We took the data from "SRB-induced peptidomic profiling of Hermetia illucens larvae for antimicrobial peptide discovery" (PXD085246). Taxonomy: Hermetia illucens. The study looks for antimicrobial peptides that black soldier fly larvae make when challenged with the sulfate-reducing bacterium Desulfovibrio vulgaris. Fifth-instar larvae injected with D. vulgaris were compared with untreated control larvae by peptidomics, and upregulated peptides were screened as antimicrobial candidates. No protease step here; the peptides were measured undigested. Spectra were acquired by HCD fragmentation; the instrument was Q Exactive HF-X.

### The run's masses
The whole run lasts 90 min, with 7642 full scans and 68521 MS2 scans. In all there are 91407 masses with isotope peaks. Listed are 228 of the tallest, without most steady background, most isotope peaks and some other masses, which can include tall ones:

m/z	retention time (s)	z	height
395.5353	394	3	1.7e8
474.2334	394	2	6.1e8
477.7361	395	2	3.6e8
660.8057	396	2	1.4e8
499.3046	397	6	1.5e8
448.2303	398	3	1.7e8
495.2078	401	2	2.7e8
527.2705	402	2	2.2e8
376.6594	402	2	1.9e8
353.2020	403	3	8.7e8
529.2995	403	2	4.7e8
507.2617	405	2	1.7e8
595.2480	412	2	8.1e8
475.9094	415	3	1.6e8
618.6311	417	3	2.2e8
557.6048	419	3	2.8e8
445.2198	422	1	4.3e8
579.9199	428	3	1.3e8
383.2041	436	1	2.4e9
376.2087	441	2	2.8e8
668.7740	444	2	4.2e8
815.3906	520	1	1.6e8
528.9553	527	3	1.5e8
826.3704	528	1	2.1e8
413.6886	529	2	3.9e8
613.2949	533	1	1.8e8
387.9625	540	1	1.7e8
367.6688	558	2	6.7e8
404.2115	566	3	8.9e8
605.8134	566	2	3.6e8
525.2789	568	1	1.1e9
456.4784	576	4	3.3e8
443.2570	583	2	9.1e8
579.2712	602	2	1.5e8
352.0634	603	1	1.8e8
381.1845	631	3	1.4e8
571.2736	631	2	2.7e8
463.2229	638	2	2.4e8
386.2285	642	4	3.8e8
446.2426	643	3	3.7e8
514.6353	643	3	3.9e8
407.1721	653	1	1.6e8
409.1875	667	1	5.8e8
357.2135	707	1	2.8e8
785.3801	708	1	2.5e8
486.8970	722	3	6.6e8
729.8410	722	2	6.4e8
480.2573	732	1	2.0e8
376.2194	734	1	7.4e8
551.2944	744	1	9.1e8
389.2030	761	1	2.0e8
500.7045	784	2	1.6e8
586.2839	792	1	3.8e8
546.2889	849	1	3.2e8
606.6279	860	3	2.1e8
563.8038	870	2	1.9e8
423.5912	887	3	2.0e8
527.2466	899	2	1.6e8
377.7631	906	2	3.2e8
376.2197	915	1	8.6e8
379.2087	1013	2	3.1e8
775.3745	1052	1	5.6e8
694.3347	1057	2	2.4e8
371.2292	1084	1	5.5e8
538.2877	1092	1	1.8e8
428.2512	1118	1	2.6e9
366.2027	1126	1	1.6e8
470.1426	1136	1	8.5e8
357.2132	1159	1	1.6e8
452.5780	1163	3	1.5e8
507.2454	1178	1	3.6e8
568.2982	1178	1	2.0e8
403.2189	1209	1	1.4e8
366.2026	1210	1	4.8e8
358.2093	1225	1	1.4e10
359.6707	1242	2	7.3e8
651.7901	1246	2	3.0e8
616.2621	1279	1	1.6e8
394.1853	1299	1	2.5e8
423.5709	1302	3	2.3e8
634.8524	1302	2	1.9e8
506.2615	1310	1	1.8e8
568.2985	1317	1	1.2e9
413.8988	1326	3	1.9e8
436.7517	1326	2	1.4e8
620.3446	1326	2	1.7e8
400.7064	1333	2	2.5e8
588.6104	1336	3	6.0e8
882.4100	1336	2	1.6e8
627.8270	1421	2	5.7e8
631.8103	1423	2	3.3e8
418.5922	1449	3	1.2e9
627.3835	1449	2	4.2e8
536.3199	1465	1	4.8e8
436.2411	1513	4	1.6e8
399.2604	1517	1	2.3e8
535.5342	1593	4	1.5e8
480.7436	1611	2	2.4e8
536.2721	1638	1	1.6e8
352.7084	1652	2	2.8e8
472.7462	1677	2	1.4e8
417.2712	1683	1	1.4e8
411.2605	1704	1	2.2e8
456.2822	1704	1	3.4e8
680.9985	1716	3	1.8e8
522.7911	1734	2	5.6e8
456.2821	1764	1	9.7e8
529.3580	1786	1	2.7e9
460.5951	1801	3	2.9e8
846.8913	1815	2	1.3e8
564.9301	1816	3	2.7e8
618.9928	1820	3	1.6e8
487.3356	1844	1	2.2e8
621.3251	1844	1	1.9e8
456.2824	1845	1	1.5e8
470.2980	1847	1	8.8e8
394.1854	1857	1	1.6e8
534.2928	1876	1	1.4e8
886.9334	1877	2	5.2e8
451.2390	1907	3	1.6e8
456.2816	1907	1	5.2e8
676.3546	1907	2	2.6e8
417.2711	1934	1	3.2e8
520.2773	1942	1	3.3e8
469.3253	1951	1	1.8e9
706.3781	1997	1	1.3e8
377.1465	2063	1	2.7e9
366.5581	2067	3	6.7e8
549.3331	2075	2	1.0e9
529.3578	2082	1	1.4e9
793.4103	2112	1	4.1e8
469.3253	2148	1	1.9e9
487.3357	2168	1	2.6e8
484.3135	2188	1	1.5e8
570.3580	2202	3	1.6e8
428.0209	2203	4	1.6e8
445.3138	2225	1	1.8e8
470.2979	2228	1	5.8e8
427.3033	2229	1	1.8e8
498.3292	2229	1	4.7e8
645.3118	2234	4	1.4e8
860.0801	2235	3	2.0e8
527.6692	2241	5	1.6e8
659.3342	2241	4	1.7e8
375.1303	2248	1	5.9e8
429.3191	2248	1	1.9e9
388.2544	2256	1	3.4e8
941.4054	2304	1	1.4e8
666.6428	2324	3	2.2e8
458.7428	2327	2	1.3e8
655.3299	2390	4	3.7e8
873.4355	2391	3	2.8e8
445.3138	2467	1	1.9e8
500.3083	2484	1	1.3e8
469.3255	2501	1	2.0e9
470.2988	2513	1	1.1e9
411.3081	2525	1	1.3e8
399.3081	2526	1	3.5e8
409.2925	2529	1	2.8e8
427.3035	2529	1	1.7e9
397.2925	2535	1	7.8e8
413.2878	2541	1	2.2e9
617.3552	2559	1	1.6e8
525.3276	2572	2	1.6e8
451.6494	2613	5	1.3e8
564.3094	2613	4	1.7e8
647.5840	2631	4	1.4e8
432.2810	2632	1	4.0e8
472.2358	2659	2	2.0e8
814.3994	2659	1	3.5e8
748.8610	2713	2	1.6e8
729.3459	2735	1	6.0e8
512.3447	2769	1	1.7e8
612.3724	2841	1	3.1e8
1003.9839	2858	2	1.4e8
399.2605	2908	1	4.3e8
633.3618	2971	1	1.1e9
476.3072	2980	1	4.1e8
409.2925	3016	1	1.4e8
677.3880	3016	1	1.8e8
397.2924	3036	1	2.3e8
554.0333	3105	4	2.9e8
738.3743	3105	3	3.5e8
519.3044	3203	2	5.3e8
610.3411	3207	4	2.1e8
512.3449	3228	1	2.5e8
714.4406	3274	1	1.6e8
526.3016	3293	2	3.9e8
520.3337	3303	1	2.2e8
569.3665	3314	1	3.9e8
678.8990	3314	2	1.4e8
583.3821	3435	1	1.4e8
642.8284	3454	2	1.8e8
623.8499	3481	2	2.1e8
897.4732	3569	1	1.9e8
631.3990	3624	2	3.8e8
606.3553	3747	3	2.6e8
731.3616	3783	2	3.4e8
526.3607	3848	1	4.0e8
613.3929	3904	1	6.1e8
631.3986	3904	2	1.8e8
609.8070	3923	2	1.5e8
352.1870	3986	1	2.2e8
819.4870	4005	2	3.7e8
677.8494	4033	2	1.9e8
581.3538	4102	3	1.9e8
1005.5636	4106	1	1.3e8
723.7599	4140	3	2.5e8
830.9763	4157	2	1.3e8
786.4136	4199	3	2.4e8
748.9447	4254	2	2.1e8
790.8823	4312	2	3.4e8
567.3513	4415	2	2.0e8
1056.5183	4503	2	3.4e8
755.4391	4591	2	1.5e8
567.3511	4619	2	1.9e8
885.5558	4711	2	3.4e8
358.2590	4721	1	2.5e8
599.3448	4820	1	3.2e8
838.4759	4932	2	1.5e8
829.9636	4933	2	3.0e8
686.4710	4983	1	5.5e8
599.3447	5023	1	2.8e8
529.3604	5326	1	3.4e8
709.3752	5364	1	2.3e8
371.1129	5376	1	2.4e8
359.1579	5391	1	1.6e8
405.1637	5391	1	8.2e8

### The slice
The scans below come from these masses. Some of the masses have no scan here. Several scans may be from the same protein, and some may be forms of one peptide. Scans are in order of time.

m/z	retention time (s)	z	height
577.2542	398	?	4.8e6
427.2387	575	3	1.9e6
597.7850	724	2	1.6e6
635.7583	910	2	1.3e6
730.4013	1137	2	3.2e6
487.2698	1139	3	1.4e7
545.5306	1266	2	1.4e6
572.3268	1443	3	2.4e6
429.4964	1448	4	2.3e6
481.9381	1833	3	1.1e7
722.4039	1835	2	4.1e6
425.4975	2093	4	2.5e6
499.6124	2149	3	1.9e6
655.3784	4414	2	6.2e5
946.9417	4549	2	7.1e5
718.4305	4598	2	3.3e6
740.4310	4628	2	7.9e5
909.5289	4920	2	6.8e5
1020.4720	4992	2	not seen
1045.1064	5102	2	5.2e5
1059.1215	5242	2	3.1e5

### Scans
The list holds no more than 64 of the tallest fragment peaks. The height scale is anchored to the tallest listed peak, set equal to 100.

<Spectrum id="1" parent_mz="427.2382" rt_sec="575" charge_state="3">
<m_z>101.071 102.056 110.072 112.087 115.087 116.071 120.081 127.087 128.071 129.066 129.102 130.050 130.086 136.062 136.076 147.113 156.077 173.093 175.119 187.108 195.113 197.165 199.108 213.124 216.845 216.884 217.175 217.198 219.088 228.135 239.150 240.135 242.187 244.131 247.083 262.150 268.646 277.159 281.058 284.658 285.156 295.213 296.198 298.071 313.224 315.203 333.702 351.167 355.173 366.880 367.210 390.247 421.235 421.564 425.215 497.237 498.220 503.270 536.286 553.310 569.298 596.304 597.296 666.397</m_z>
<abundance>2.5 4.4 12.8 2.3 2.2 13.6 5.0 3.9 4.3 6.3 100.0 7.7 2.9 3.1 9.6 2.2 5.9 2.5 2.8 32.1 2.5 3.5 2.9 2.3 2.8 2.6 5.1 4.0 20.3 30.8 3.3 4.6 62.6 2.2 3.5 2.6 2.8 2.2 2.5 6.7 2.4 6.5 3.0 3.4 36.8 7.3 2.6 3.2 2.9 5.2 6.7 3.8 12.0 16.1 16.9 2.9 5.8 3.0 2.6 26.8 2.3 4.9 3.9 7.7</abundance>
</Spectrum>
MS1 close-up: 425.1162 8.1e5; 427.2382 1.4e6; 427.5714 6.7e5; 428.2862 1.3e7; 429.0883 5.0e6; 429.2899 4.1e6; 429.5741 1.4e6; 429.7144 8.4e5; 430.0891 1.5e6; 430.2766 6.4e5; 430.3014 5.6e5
Top candidate: QKDEIIKSRY
Match probability: 90%
Protein: Uncharacterized protein (HERILL_LOCUS12525, A0A7R8UZG9)
Fragment ions: 101.071 [a1] | 102.056 [immonium E] | 112.087 [immonium R-NH3] | 120.081 [b2-H2O++] | 136.076 [immonium Y] | 239.150 [b2-H2O] | 240.135 [b2-NH3] | 268.646 [y4-NH3++] | 277.159 [y4++] | 333.702 [y5++] | 390.247 [y6++] | 421.235 [prec-H2O+++] | 421.564 [prec-NH3+++] | 425.215 [y3] | 503.270 [y8-H2O++] | 536.286 [y4-NH3] | 553.310 [y4] | 596.304 [b5-H2O] | 597.296 [b5-NH3] | 666.397 [y5]

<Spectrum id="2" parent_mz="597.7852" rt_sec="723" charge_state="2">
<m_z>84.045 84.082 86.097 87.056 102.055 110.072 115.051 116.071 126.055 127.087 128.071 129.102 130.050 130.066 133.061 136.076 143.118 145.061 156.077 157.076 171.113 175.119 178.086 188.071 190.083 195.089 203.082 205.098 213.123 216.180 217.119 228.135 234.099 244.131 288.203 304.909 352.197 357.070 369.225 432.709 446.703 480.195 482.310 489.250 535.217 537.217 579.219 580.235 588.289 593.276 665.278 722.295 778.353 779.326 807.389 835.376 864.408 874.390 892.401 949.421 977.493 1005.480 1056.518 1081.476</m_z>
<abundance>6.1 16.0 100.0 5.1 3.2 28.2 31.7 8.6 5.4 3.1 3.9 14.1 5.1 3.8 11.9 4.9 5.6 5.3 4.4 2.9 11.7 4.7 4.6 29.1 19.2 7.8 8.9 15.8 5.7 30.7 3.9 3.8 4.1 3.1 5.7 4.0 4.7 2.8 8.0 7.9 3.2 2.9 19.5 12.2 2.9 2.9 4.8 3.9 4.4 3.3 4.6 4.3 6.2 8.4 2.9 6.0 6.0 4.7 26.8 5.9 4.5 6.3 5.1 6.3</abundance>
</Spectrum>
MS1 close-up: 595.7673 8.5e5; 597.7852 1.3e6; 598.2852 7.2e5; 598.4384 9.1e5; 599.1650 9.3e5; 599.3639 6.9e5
Top candidate: IGGGGGGHGGAGGIGGG
Match probability: 98%
Protein: DUF243 domain-containing protein (HERILL_LOCUS13513, A0A7R8Z2P2)
Fragment ions: 86.097 [immonium L/I] | 110.072 [immonium H] | 115.051 [y2-H2O] | 133.061 [y2] | 143.118 [a2] | 171.113 [b2] | 190.083 [y3] | 228.135 [b3] | 446.703 [b13++] | 593.276 [b8] | 778.353 [b11] | 807.389 [a12] | 835.376 [b12] | 864.408 [a13] | 874.390 [b13-H2O] | 892.401 [b13] | 977.493 [a14] | 1005.480 [b14] | 1081.476 [y16]

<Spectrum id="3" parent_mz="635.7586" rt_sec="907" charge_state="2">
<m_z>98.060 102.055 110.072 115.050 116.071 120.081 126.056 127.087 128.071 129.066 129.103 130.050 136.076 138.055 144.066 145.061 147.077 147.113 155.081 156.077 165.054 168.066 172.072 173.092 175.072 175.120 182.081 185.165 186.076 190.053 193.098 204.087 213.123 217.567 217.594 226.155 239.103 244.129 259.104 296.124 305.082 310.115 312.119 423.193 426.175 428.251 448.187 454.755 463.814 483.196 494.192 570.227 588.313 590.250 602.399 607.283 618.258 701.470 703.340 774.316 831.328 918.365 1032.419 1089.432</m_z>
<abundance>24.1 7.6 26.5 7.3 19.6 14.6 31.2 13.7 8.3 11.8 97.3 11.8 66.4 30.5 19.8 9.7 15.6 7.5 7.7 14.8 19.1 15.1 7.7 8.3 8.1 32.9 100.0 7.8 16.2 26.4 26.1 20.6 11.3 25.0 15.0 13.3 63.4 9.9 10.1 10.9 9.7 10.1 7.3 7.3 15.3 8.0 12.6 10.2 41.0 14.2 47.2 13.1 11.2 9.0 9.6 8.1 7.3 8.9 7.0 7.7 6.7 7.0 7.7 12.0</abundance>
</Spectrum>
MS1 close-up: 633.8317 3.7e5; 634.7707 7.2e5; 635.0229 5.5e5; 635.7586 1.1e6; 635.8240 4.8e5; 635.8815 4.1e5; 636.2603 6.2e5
Top candidate: SSGGHGSFGGSGGGY
Match probability: 99%
Protein: Uncharacterized protein (HERILL_LOCUS11697, A0A7R8UXV9)
Fragment ions: 110.072 [immonium H] | 120.081 [immonium F] | 136.076 [immonium Y] | 147.077 [a2] | 172.072 [internal-GGG] | 175.072 [b2] | 182.081 [y1] | 239.103 [y2] | 259.104 [internal-GGSG] | 296.124 [y3] | 426.175 [b5] | 483.196 [b6] | 570.227 [b7] | 774.316 [b9] | 831.328 [b10] | 918.365 [b11] | 1032.419 [b13] | 1089.432 [b14]

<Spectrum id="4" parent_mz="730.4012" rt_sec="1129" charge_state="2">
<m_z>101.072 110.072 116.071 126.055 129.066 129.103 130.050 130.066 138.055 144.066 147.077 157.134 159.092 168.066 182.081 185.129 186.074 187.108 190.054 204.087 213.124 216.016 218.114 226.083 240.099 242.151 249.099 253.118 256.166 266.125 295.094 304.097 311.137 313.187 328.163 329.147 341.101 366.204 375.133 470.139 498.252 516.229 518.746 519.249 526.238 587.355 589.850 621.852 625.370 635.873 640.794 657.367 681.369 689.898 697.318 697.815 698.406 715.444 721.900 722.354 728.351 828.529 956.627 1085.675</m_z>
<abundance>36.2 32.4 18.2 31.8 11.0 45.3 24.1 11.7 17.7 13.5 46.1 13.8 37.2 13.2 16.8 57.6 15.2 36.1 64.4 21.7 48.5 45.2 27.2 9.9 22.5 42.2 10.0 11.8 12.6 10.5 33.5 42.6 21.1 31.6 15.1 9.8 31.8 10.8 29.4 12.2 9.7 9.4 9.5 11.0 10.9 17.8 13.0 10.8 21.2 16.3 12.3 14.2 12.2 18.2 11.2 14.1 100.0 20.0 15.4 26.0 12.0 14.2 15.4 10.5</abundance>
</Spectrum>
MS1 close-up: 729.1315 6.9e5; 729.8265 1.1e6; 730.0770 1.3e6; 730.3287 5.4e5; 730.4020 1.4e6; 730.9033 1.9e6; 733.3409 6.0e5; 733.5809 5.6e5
Top candidate: (ac)-M(ox)NAEKLKKLQAQ
Match probability: 99%
Protein: Transcription factor BTF3 (HERILL_LOCUS14353, A0A7R8V4G1)
Fragment ions: 101.072 [immonium Q] | 129.066 [y1-H2O] | 130.050 [y1-NH3] | 147.077 [y1] | 190.054 [b1] | 218.114 [y2] | 240.099 [b2-CH4SO] | 304.097 [b2] | 311.137 [b3-CH4SO] | 313.187 [internal-LQA] | 328.163 [y3-H2O] | 329.147 [y3-NH3] | 375.133 [b3] | 587.355 [y5] | 621.852 [b10++] | 635.873 [y11++] | 657.367 [b11++] | 698.406 [prec-CH4SO++] | 715.444 [y6] | 721.900 [prec-NH3++] | 828.529 [y7] | 956.627 [y8] | 1085.675 [y9]

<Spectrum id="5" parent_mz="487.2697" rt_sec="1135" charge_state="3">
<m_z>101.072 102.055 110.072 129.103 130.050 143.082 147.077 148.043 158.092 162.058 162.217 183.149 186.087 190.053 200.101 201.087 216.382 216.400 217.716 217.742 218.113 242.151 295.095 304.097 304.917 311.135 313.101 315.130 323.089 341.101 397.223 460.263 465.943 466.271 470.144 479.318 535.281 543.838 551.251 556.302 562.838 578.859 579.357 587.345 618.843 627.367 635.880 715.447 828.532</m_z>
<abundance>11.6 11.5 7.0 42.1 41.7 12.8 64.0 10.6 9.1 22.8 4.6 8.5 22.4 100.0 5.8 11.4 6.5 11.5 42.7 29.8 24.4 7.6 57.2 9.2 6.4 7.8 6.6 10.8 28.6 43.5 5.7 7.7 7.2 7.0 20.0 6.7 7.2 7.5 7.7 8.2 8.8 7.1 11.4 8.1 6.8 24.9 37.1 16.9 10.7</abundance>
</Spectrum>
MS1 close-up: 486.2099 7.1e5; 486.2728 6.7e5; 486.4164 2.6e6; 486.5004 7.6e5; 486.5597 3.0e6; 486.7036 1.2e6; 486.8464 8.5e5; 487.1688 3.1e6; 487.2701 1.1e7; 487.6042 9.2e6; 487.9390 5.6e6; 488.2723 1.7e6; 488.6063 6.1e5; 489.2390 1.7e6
Same neutral mass as scan 4, at another charge and at about the same time. The peaks in common include that scan's b1, b2, y1, y2, y6, y7 and y11++.
Top candidate: (ac)-M(ox)NAEKLKKLQAQ
Match probability: 99%
Protein: Transcription factor BTF3 (HERILL_LOCUS14353, A0A7R8V4G1)
Fragment ions: 101.072 [immonium Q] | 102.055 [immonium E] | 130.050 [y1-NH3] | 147.077 [y1] | 158.092 [internal-NA-CO] | 162.058 [a1] | 186.087 [internal-NA] | 190.053 [b1] | 200.101 [y2-H2O] | 201.087 [y2-NH3] | 218.113 [y2] | 242.151 [internal-LQ] | 304.097 [b2] | 311.135 [b3-CH4SO] | 315.130 [internal-NAE] | 578.859 [y10++] | 627.367 [y11-NH3++] | 635.880 [y11++] | 715.447 [y6] | 828.532 [y7]

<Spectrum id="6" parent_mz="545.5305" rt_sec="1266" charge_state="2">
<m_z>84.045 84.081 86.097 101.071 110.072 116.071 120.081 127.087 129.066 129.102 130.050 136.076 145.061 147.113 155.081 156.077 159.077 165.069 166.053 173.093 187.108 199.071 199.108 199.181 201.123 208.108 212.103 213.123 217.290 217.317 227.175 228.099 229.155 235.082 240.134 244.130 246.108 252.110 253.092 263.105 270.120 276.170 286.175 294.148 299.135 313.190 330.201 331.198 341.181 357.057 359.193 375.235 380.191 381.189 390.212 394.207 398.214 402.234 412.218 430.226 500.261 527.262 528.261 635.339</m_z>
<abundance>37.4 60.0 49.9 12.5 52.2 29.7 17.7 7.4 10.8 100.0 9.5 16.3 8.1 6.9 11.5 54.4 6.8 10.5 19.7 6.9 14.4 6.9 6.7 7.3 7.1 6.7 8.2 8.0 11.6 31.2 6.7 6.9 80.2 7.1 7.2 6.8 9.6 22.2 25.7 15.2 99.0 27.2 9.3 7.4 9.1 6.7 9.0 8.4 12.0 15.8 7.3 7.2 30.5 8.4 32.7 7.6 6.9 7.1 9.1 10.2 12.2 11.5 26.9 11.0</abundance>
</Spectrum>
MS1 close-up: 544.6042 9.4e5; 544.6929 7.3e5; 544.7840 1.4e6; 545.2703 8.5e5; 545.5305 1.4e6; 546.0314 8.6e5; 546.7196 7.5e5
Top candidate: unassigned

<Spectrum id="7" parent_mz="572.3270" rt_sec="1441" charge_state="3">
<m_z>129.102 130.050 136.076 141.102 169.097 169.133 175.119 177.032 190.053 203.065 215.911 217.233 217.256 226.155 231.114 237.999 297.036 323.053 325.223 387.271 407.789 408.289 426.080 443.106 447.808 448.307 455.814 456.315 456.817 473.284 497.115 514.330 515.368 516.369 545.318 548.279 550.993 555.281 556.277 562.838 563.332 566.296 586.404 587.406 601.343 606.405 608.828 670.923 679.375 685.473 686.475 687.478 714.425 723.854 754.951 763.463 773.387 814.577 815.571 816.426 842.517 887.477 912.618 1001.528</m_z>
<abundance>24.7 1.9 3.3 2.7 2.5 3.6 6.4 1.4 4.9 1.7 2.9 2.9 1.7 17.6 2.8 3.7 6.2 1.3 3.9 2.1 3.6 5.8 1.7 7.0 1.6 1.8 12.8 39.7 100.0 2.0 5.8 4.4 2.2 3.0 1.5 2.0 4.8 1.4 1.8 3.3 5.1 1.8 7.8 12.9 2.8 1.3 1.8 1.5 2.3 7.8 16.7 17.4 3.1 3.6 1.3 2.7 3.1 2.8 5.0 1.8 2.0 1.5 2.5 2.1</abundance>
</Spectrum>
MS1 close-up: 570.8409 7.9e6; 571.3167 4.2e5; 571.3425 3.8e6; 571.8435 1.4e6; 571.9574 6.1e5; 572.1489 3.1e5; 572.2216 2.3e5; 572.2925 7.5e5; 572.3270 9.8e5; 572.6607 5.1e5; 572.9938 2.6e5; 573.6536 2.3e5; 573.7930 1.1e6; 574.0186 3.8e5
Against scan 4, the neutral mass is about 255.17 Da heavier. The peaks in common include scan 4's b1. Moved by the same mass, divided by the ion's charge: scan 4's y2 to 473.284 (y4 here), y5 to 842.517 (y7 here), y11++ to 763.463 (y13++ here).
Top candidate: (ac)-M(ox)NAEKLKKLQAQVR
Match probability: 90%
Protein: Transcription factor BTF3 (HERILL_LOCUS14353, A0A7R8V4G1)
Fragment ions: 175.119 [y1] | 190.053 [b1] | 473.284 [y4] | 550.993 [prec-CH4SO+++] | 601.343 [y5] | 606.405 [y10++] | 670.923 [y11++] | 714.425 [y6] | 754.951 [y13-NH3++] | 763.463 [y13++] | 842.517 [y7]

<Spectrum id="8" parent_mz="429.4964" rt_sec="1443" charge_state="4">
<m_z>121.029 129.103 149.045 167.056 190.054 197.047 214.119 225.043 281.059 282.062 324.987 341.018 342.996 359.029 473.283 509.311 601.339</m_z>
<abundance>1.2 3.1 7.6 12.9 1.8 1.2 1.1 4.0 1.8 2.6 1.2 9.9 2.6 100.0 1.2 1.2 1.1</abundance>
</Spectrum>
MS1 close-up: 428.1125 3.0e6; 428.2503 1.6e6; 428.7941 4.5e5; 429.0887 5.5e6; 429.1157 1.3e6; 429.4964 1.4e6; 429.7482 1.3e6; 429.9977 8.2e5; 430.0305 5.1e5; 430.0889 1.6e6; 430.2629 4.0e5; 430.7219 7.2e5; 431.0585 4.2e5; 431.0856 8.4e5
The same neutral mass as scan 7, at another charge and at about the same time. Shared peaks include that scan's b1, y4 and y5.
Top candidate: (ac)-M(ox)NAEKLKKLQAQVR
Match probability: 60%
Protein: Transcription factor BTF3 (HERILL_LOCUS14353, A0A7R8V4G1), if the peptide is right
Fragment ions: 190.054 [b1] | 473.283 [y4] | 509.311 [y13+++] | 601.339 [y5]

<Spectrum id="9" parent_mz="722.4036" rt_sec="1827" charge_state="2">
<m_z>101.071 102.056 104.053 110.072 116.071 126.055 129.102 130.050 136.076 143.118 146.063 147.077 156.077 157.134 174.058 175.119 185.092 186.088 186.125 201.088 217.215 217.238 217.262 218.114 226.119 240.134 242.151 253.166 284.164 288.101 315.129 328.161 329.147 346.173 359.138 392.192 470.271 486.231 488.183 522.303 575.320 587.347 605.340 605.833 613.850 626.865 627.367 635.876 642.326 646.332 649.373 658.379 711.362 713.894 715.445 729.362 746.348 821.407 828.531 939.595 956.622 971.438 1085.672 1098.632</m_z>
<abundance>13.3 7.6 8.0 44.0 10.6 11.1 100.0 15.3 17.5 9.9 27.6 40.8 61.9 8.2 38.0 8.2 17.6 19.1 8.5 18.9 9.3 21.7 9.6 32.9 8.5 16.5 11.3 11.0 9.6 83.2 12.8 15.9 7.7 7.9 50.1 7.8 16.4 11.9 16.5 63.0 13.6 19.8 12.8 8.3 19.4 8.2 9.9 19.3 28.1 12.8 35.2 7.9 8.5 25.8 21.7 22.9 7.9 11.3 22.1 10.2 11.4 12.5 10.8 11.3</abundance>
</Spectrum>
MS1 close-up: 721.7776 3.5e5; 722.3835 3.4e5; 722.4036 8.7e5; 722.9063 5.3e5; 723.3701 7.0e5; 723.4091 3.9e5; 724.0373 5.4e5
Compared with scan 5, this peptide measures about 15.99 Da lighter. The peaks in common include scan 5's y1, y2, y6, y7 and y11++. Moved by the same mass: scan 5's b1 to 174.058, b2 to 288.101.
Top candidate: (ac)-MNAEKLKKLQAQ
Match probability: 99%
Protein: Transcription factor BTF3 (HERILL_LOCUS14353, A0A7R8V4G1)
Fragment ions: 101.071 [immonium Q] | 102.056 [immonium E] | 104.053 [immonium M] | 130.050 [y1-NH3] | 146.063 [a1] | 147.077 [y1] | 174.058 [b1] | 186.088 [internal-NA] | 201.088 [y2-NH3] | 218.114 [y2] | 242.151 [internal-LQ] | 288.101 [b2] | 315.129 [internal-NAE] | 328.161 [y3-H2O] | 329.147 [y3-NH3] | 346.173 [y3] | 359.138 [b3] | 488.183 [b4] | 587.347 [y5] | 605.340 [b10-NH3++] | 613.850 [b10++] | 626.865 [y11-H2O++] | 627.367 [y11-NH3++] | 635.876 [y11++] | 649.373 [b11++] | 713.894 [prec-NH3++] | 715.445 [y6] | 729.362 [b6] | 828.531 [y7] | 939.595 [y8-NH3] | 956.622 [y8] | 1085.672 [y9] | 1098.632 [b9]

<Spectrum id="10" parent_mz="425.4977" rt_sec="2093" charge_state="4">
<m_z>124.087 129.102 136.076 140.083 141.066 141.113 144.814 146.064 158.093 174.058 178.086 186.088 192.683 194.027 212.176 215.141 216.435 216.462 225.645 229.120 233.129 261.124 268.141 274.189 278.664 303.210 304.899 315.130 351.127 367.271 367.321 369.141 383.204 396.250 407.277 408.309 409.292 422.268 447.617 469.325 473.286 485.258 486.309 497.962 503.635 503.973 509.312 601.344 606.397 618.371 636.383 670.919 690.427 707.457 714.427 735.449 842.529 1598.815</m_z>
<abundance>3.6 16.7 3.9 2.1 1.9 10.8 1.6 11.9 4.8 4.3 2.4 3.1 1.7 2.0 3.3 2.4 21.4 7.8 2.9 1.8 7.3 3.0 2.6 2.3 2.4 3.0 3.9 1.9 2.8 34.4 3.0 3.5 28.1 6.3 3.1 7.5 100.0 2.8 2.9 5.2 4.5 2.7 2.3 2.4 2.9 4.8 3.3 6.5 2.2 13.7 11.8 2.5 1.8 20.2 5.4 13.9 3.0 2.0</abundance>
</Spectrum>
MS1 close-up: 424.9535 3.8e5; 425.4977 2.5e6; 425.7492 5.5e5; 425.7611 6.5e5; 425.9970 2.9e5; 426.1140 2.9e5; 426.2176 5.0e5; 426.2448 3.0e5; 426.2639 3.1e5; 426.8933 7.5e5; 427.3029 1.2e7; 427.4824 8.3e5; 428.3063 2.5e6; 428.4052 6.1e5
Compared with scan 7, the neutral mass is about 16.00 Da lighter. Recurring here: that scan's y4, y5, y6, y7, y10++ and y11++. Moved by the same mass: that scan's b1 to 174.058.
Top candidate: (ac)-MNAEKLKKLQAQVR
Match probability: 90%
Protein: Transcription factor BTF3 (HERILL_LOCUS14353, A0A7R8V4G1)
Fragment ions: 146.064 [a1] | 158.093 [y1-NH3] | 174.058 [b1] | 274.189 [y2] | 447.617 [y11+++] | 473.286 [y4] | 509.312 [y13+++] | 601.344 [y5] | 606.397 [y10++] | 670.919 [y11++] | 714.427 [y6] | 842.529 [y7]

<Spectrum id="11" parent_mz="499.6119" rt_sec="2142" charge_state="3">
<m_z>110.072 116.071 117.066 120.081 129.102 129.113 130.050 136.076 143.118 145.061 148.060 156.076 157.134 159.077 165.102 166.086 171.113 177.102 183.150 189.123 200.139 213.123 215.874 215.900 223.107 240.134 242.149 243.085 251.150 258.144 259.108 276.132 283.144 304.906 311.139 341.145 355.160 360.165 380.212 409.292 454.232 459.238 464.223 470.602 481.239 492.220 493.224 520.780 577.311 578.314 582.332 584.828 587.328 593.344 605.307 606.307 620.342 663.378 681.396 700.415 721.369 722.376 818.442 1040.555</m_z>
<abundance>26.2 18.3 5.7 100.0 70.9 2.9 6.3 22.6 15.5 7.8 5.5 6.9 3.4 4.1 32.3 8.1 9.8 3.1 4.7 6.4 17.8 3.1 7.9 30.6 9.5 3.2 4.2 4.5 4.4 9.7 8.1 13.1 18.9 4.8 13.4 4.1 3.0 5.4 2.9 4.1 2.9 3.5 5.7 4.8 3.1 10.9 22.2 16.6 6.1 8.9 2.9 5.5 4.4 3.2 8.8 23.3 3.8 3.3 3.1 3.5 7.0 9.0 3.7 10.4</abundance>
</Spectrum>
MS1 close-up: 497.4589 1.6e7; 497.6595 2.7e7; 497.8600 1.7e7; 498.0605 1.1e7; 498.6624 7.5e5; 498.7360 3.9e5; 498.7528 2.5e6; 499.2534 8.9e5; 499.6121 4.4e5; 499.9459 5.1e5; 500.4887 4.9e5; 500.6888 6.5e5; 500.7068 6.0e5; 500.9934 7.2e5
Top candidate: SGLAKPDQLKVHGF
Match probability: 99%
Protein: Eukaryotic translation initiation factor eIF1 (HERILL_LOCUS3792, A0A7R8UIH8)
Fragment ions: 110.072 [immonium H] | 117.066 [a2] | 120.081 [immonium F] | 145.061 [b2] | 166.086 [y1] | 223.107 [y2] | 240.134 [b3-H2O] | 242.149 [internal-GLA] | 258.144 [b3] | 341.145 [internal-PDQ] | 360.165 [y3] | 454.232 [internal-PDQL] | 459.238 [y4] | 470.602 [y13+++] | 520.780 [y9++] | 584.828 [y10++] | 587.328 [y5] | 620.342 [y11++] | 681.396 [internal-PDQLKV] | 700.415 [y6] | 1040.555 [y9]

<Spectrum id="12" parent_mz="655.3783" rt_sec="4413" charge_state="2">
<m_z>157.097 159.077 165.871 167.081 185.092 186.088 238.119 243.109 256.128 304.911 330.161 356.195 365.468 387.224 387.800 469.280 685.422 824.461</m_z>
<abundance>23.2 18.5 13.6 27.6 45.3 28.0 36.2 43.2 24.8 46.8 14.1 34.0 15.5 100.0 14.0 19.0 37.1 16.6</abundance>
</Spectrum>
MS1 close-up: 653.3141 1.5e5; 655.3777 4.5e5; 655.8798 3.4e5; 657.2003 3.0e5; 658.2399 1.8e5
Top candidate: NAGILGQGIVPSAL
Match probability: 45%
Close rivals: NAGIIGQGIVPSAL (45%)
Protein: Uncharacterized protein (HERILL_LOCUS4007, A0A7R8YPL6)
Fragment ions (best match): 157.097 [internal-PS-CO] | 159.077 [internal-SA] | 167.081 [internal-PS-H2O] | 185.092 [internal-PS] | 186.088 [b2] | 238.119 [internal-PSA-H2O] | 243.109 [b3] | 256.128 [internal-PSA] | 356.195 [b4] | 387.224 [y4] | 469.280 [b5] | 824.461 [b9]

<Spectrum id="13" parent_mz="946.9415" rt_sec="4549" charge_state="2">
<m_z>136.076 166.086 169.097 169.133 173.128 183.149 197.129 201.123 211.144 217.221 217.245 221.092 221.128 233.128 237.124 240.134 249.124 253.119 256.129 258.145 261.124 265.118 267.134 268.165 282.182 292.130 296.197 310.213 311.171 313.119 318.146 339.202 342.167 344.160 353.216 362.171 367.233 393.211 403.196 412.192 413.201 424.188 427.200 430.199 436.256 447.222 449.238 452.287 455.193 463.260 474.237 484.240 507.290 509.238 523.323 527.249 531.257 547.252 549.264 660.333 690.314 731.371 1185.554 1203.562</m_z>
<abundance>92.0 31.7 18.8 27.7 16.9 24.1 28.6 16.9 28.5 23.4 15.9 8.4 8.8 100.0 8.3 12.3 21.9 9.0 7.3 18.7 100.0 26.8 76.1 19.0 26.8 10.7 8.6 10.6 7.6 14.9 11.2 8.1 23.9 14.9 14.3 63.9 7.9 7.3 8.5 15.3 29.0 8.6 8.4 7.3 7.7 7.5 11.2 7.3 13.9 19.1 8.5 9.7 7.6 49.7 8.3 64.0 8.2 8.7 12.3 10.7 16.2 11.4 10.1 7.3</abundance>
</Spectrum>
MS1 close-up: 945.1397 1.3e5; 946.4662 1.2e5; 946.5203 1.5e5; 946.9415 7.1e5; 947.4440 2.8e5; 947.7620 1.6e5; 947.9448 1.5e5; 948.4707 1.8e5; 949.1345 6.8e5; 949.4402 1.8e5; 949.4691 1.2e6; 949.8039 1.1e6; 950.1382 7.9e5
Top candidate: SLGYSGLAYGYAYPYTF
Match probability: 90%
Protein: Neuropeptide-like 4 (HERILL_LOCUS4757, A0A7R8YQR4)
Fragment ions: 136.076 [immonium Y] | 166.086 [y1] | 173.128 [a2] | 201.123 [b2] | 240.134 [b3-H2O] | 249.124 [y2-H2O] | 258.145 [b3] | 267.134 [y2] | 292.130 [internal-AYG] | 344.160 [internal-PYT-H2O] | 362.171 [internal-PYT] | 403.196 [b4-H2O] | 424.188 [internal-YPY] | 430.199 [y3] | 455.193 [internal-AYGY] | 509.238 [y4-H2O] | 527.249 [y4] | 547.252 [b6-H2O] | 660.333 [b7-H2O] | 690.314 [y5] | 731.371 [b8-H2O] | 1185.554 [b12-H2O] | 1203.562 [b12]

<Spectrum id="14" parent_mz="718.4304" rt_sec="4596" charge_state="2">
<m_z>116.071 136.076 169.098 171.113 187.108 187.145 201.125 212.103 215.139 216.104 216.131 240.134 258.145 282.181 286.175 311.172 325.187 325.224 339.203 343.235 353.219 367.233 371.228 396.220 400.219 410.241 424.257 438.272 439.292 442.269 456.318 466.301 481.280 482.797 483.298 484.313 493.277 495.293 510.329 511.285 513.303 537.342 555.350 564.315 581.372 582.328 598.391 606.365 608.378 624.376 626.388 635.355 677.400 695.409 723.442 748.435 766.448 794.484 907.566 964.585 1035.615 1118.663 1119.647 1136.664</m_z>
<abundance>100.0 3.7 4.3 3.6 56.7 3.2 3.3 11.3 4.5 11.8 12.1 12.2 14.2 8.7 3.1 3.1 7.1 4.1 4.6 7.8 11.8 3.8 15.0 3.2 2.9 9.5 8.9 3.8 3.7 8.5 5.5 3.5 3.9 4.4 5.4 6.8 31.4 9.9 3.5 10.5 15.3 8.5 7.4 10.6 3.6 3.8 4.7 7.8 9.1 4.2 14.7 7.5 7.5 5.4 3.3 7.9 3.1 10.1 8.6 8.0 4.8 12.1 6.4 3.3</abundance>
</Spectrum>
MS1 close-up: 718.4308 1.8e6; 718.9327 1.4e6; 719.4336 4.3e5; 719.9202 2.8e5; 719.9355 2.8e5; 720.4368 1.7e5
Top candidate: IGSLLAAPALGATIAP
Match probability: 99%
Protein: Uncharacterized protein (HERILL_LOCUS4007, A0A7R8YPL6)
Fragment ions: 116.071 [y1] | 169.098 [y2-H2O] | 171.113 [b2] | 187.108 [y2] | 187.145 [internal-TI-CO] | 201.125 [internal-SL] | 215.139 [internal-TI] | 240.134 [b3-H2O] | 258.145 [b3] | 282.181 [y3-H2O] | 286.175 [internal-ATI] | 311.172 [internal-AAPA] | 339.203 [internal-PALG] | 343.235 [a4] | 353.219 [b4-H2O] | 371.228 [b4] | 410.241 [internal-PALGA] | 456.318 [a5] | 466.301 [b5-H2O] | 484.313 [b5] | 511.285 [y6-H2O] | 537.342 [b6-H2O] | 555.350 [b6] | 598.391 [a7] | 608.378 [b7-H2O] | 624.376 [y7-H2O] | 626.388 [b7] | 695.409 [y8-H2O] | 723.442 [b8] | 794.484 [b9] | 907.566 [b10] | 964.585 [b11] | 1035.615 [b12] | 1118.663 [b13-H2O] | 1136.664 [b13]

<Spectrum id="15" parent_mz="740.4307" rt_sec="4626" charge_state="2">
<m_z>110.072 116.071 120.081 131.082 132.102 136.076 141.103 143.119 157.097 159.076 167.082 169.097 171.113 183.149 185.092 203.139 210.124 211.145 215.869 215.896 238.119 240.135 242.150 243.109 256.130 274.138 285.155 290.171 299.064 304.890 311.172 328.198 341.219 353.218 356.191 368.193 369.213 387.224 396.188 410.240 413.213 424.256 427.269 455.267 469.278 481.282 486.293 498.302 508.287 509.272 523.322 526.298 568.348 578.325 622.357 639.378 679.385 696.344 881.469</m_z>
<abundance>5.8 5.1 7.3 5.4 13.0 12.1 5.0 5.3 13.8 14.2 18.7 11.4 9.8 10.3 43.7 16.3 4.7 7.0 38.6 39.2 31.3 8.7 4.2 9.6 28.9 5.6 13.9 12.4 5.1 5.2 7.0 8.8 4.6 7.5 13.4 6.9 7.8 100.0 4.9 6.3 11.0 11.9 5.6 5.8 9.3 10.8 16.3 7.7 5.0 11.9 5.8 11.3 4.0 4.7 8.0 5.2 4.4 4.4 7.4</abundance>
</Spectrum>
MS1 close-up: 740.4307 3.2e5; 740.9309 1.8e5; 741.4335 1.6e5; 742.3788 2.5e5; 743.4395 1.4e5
Top candidate: GLNAGILGQGIVPSAL
Match probability: 50%
Close rivals: GLNAGIIGQGIVPSAL (50%)
Protein: Uncharacterized protein (HERILL_LOCUS4007, A0A7R8YPL6)
Fragment ions (best match): 132.102 [y1] | 143.119 [a2] | 171.113 [b2] | 203.139 [y2] | 238.119 [internal-PSA-H2O] | 242.150 [internal-AGI] | 243.109 [internal-NAG] | 256.130 [internal-PSA] | 285.155 [b3] | 290.171 [y3] | 328.198 [a4] | 341.219 [internal-GILG] | 356.191 [b4] | 369.213 [y4-H2O] | 387.224 [y4] | 396.188 [b5-NH3] | 413.213 [b5] | 486.293 [y5] | 498.302 [a6] | 508.287 [b6-H2O] | 509.272 [b6-NH3] | 526.298 [b6] | 622.357 [b7-NH3] | 639.378 [b7] | 679.385 [b8-NH3]

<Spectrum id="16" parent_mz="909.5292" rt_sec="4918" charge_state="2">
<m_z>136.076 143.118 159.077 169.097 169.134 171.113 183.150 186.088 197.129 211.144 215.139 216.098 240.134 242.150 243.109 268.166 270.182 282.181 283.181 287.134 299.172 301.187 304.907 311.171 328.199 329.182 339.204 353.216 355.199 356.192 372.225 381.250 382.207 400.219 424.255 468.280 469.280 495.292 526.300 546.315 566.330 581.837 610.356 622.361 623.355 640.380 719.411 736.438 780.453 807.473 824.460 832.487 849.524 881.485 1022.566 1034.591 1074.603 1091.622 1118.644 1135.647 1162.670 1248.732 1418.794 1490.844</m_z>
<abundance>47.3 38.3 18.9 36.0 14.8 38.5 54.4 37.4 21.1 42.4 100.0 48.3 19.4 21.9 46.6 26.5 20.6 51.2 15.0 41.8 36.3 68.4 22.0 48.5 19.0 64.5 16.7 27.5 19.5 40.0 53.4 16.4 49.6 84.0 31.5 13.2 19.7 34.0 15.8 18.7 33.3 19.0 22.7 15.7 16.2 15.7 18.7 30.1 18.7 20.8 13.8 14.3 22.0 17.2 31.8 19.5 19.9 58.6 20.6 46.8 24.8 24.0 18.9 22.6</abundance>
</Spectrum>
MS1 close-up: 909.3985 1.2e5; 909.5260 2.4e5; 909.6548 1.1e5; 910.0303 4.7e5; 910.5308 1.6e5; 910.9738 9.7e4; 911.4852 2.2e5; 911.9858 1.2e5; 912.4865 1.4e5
Top candidate: SAGIAPIGLNAGILGQGIVP
Match probability: 99%
Protein: a variant or close relative of Uncharacterized protein (HERILL_LOCUS4007, A0A7R8YPL6)
Fragment ions: 159.077 [b2] | 197.129 [y2-H2O] | 215.139 [y2] | 216.098 [b3] | 242.150 [internal-AGI] | 243.109 [internal-NAG] | 268.166 [internal-PIG] | 270.182 [internal-GIV] | 282.181 [internal-IAP] | 299.172 [internal-LNA] | 301.187 [a4] | 311.171 [b4-H2O] | 329.182 [b4] | 339.204 [internal-GIAP] | 356.192 [internal-GLNA] | 372.225 [a5] | 381.250 [internal-PIGL] | 382.207 [b5-H2O] | 400.219 [b5] | 495.292 [internal-PIGLN] | 566.330 [internal-PIGLNA] | 610.356 [b7] | 1022.566 [b12] | 1135.647 [b13] | 1248.732 [b14] | 1490.844 [b17]

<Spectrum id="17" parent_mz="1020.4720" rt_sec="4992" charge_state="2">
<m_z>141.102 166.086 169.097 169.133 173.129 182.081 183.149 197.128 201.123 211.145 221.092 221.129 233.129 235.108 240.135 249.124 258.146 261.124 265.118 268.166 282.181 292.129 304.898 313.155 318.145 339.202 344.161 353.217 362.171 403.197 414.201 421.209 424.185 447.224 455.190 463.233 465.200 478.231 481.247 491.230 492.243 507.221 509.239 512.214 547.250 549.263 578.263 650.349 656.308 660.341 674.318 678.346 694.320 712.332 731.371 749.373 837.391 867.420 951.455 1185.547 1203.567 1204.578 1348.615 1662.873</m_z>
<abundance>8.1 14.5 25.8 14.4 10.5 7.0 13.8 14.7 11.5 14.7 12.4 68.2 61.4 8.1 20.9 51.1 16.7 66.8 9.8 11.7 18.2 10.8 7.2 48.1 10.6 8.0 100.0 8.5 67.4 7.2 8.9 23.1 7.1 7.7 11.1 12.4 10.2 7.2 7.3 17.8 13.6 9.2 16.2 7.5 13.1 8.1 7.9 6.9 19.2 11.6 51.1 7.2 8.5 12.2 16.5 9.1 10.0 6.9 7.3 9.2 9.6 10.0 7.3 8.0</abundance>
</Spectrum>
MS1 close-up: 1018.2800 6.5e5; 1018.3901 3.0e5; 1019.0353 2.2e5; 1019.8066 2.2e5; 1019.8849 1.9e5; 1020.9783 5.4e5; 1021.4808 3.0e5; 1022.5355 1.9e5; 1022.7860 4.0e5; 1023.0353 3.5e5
Relative to scan 13, the neutral mass is about 147.06 Da heavier. Recurring here: that scan's b2, b3, b12 and y1. Shifted by that mass: that scan's y2 to 414.201 (y3 here), y4 to 674.318 (y5 here).
Top candidate: SLGYSGLAYGYAYPYTFF
Match probability: 99%
Protein: Neuropeptide-like 4 (HERILL_LOCUS4757, A0A7R8YQR4)
Fragment ions: 166.086 [y1] | 173.129 [a2] | 201.123 [b2] | 240.135 [b3-H2O] | 258.146 [b3] | 292.129 [internal-AYG] | 313.155 [y2] | 344.161 [internal-PYT-H2O] | 362.171 [internal-PYT] | 403.197 [b4-H2O] | 414.201 [y3] | 421.209 [b4] | 424.185 [internal-YPY] | 455.190 [internal-AYGY] | 509.239 [internal-PYTF] | 547.250 [b6-H2O] | 650.349 [a7] | 656.308 [y5-H2O] | 660.341 [b7-H2O] | 674.318 [y5] | 678.346 [b7] | 731.371 [b8-H2O] | 951.455 [b10-H2O] | 1185.547 [b12-H2O] | 1203.567 [b12] | 1204.578 [b12 iso1] | 1348.615 [b13-H2O]

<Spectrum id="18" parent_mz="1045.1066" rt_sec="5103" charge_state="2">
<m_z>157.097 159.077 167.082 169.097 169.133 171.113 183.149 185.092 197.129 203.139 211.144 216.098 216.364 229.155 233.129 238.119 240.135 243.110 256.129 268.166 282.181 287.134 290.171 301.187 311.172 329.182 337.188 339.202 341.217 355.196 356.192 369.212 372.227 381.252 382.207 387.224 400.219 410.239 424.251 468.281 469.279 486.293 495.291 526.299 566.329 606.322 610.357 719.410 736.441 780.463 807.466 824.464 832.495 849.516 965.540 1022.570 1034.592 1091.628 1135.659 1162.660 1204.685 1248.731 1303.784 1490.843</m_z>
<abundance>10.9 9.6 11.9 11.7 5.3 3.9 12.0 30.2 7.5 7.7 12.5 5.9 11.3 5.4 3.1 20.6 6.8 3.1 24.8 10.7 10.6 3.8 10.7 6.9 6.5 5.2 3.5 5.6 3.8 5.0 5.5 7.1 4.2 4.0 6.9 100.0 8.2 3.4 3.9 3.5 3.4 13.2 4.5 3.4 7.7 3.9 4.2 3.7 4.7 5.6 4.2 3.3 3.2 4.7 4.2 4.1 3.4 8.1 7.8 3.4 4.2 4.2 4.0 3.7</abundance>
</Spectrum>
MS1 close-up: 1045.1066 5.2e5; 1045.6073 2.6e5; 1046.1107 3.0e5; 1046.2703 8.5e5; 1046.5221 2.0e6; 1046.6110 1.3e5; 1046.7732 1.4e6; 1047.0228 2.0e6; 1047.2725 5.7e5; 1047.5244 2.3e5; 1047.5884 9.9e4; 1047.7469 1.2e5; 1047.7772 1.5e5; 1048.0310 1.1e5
Compared with scan 16, the neutral mass is about 271.15 Da heavier. Shared peaks include scan 16's b2, b3, b4, b5, b7, b12, b14 and b17. Shifted by that mass: that scan's y2 to 486.293 (y5 here).
Top candidate: SAGIAPIGLNAGILGQGIVPSAL
Match probability: 99%
Protein: a variant or close relative of Uncharacterized protein (HERILL_LOCUS4007, A0A7R8YPL6)
Fragment ions: 157.097 [internal-PS-CO] | 159.077 [b2] | 167.082 [internal-PS-H2O] | 169.097 [internal-AP] | 169.133 [internal-VP-CO] | 171.113 [internal-GI] | 183.149 [internal-PI-CO] | 185.092 [internal-PS] | 197.129 [internal-VP] | 203.139 [y2] | 211.144 [internal-PI] | 216.098 [b3] | 238.119 [internal-PSA-H2O] | 243.110 [internal-NAG] | 256.129 [internal-PSA] | 268.166 [internal-PIG] | 282.181 [internal-IAP] | 290.171 [y3] | 301.187 [a4] | 311.172 [b4-H2O] | 329.182 [b4] | 339.202 [internal-GIAP] | 341.217 [internal-GILG] | 355.196 [internal-VPSA] | 356.192 [internal-GLNA] | 369.212 [y4-H2O] | 372.227 [a5] | 381.252 [internal-PIGL] | 382.207 [b5-H2O] | 387.224 [y4] | 400.219 [b5] | 468.281 [y5-H2O] | 486.293 [y5] | 495.291 [internal-PIGLN] | 566.329 [internal-PIGLNA] | 610.357 [b7] | 780.463 [b9] | 965.540 [b11] | 1022.570 [b12] | 1248.731 [b14] | 1490.843 [b17]

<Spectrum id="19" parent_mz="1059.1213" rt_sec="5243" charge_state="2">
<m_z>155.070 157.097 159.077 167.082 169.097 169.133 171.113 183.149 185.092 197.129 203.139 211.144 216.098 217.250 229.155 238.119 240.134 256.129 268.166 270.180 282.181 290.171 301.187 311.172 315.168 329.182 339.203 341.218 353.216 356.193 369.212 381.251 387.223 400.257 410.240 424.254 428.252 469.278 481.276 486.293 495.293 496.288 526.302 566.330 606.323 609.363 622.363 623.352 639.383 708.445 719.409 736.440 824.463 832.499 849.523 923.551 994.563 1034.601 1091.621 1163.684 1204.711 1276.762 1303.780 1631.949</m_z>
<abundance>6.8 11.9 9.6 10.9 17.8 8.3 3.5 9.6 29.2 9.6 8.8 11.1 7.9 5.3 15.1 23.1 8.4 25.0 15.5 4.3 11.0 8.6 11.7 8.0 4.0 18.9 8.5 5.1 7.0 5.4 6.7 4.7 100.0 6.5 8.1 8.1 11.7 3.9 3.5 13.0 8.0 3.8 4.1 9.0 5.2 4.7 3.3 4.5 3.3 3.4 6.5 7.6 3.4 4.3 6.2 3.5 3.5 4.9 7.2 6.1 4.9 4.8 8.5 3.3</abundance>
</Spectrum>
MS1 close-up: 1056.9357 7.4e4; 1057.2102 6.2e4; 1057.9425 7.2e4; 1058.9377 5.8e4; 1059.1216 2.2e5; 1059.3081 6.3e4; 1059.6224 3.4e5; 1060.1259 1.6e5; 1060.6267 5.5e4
Top candidate: SAGIVPIGLNAGIIGQGIVPSAL
Match probability: 45%
Close rivals: SAGIVPIGLNAGILGQGIVPSAL (45%)
Protein: Uncharacterized protein (HERILL_LOCUS4007, A0A7R8YPL6)
Fragment ions (best match): 159.077 [b2] | 203.139 [y2] | 216.098 [b3] | 238.119 [internal-PSA-H2O] | 256.129 [internal-PSA] | 268.166 [internal-PIG] | 270.180 [internal-GIV] | 290.171 [y3] | 301.187 [a4] | 311.172 [b4-H2O] | 329.182 [b4] | 341.218 [internal-AGIV] | 356.193 [internal-GLNA] | 369.212 [y4-H2O] | 381.251 [internal-PIGL] | 387.223 [y4] | 400.257 [a5] | 410.240 [b5-H2O] | 428.252 [b5] | 486.293 [y5] | 495.293 [internal-PIGLN] | 566.330 [internal-PIGLNA] | 1163.684 [b13] | 1276.762 [b14] | 1631.949 [b18]

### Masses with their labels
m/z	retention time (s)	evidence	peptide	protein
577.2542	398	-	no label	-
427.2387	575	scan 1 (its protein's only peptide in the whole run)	QKDEIIKSRY	Uncharacterized protein (A0A7R8UZG9) (rests on one peptide)
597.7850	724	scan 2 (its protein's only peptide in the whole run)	IGGGGGGHGGAGGIGGG	DUF243 domain-containing protein (A0A7R8Z2P2) (rests on one peptide)
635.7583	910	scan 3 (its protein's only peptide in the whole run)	SSGGHGSFGGSGGGY	Uncharacterized protein (A0A7R8UXV9) (rests on one peptide)
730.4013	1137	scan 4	(ac)-M(ox)NAEKLKKLQAQ	Transcription factor BTF3 (A0A7R8V4G1)
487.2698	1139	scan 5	(ac)-M(ox)NAEKLKKLQAQ	Transcription factor BTF3 (A0A7R8V4G1)
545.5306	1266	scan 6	no label	-
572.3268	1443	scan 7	(ac)-M(ox)NAEKLKKLQAQVR	Transcription factor BTF3 (A0A7R8V4G1)
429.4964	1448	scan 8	(ac)-M(ox)NAEKLKKLQAQVR (uncertain)	Transcription factor BTF3 (A0A7R8V4G1), if the peptide is right
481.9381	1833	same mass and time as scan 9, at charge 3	(ac)-MNAEKLKKLQAQ	Transcription factor BTF3 (A0A7R8V4G1)
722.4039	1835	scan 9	(ac)-MNAEKLKKLQAQ	Transcription factor BTF3 (A0A7R8V4G1)
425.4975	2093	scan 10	(ac)-MNAEKLKKLQAQVR	Transcription factor BTF3 (A0A7R8V4G1)
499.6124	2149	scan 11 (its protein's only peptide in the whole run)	SGLAKPDQLKVHGF	Eukaryotic translation initiation factor eIF1 (A0A7R8UIH8) (rests on one peptide)
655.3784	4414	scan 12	NAGILGQGIVPSAL (I or L uncertain)	Uncharacterized protein (A0A7R8YPL6)
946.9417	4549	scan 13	SLGYSGLAYGYAYPYTF	Neuropeptide-like 4 (A0A7R8YQR4)
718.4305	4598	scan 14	IGSLLAAPALGATIAP	Uncharacterized protein (A0A7R8YPL6)
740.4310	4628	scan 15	GLNAGILGQGIVPSAL (I or L uncertain)	Uncharacterized protein (A0A7R8YPL6)
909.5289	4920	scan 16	SAGIAPIGLNAGILGQGIVP	a variant or close relative of Uncharacterized protein (A0A7R8YPL6)
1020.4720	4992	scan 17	SLGYSGLAYGYAYPYTFF	Neuropeptide-like 4 (A0A7R8YQR4)
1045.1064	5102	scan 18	SAGIAPIGLNAGILGQGIVPSAL	a variant or close relative of Uncharacterized protein (A0A7R8YPL6)
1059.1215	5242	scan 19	SAGIVPIGLNAGIIGQGIVPSAL (I or L uncertain)	Uncharacterized protein (A0A7R8YPL6)

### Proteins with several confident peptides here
- Scans 4, 5, 7, 9 and 10: 2 peptides of Transcription factor BTF3 (HERILL_LOCUS14353, A0A7R8V4G1). These scans cover residues 1-14 of its 170 residues. Scan 8 may belong here too.
- Scans 12, 14, 15, 16, 18 and 19: 6 peptides of Uncharacterized protein (HERILL_LOCUS4007, A0A7R8YPL6) or of its close relatives.
- Scans 13 and 17: 2 peptides of Neuropeptide-like 4 (HERILL_LOCUS4757, A0A7R8YQR4). These scans cover residues 54-71 of its 71 residues.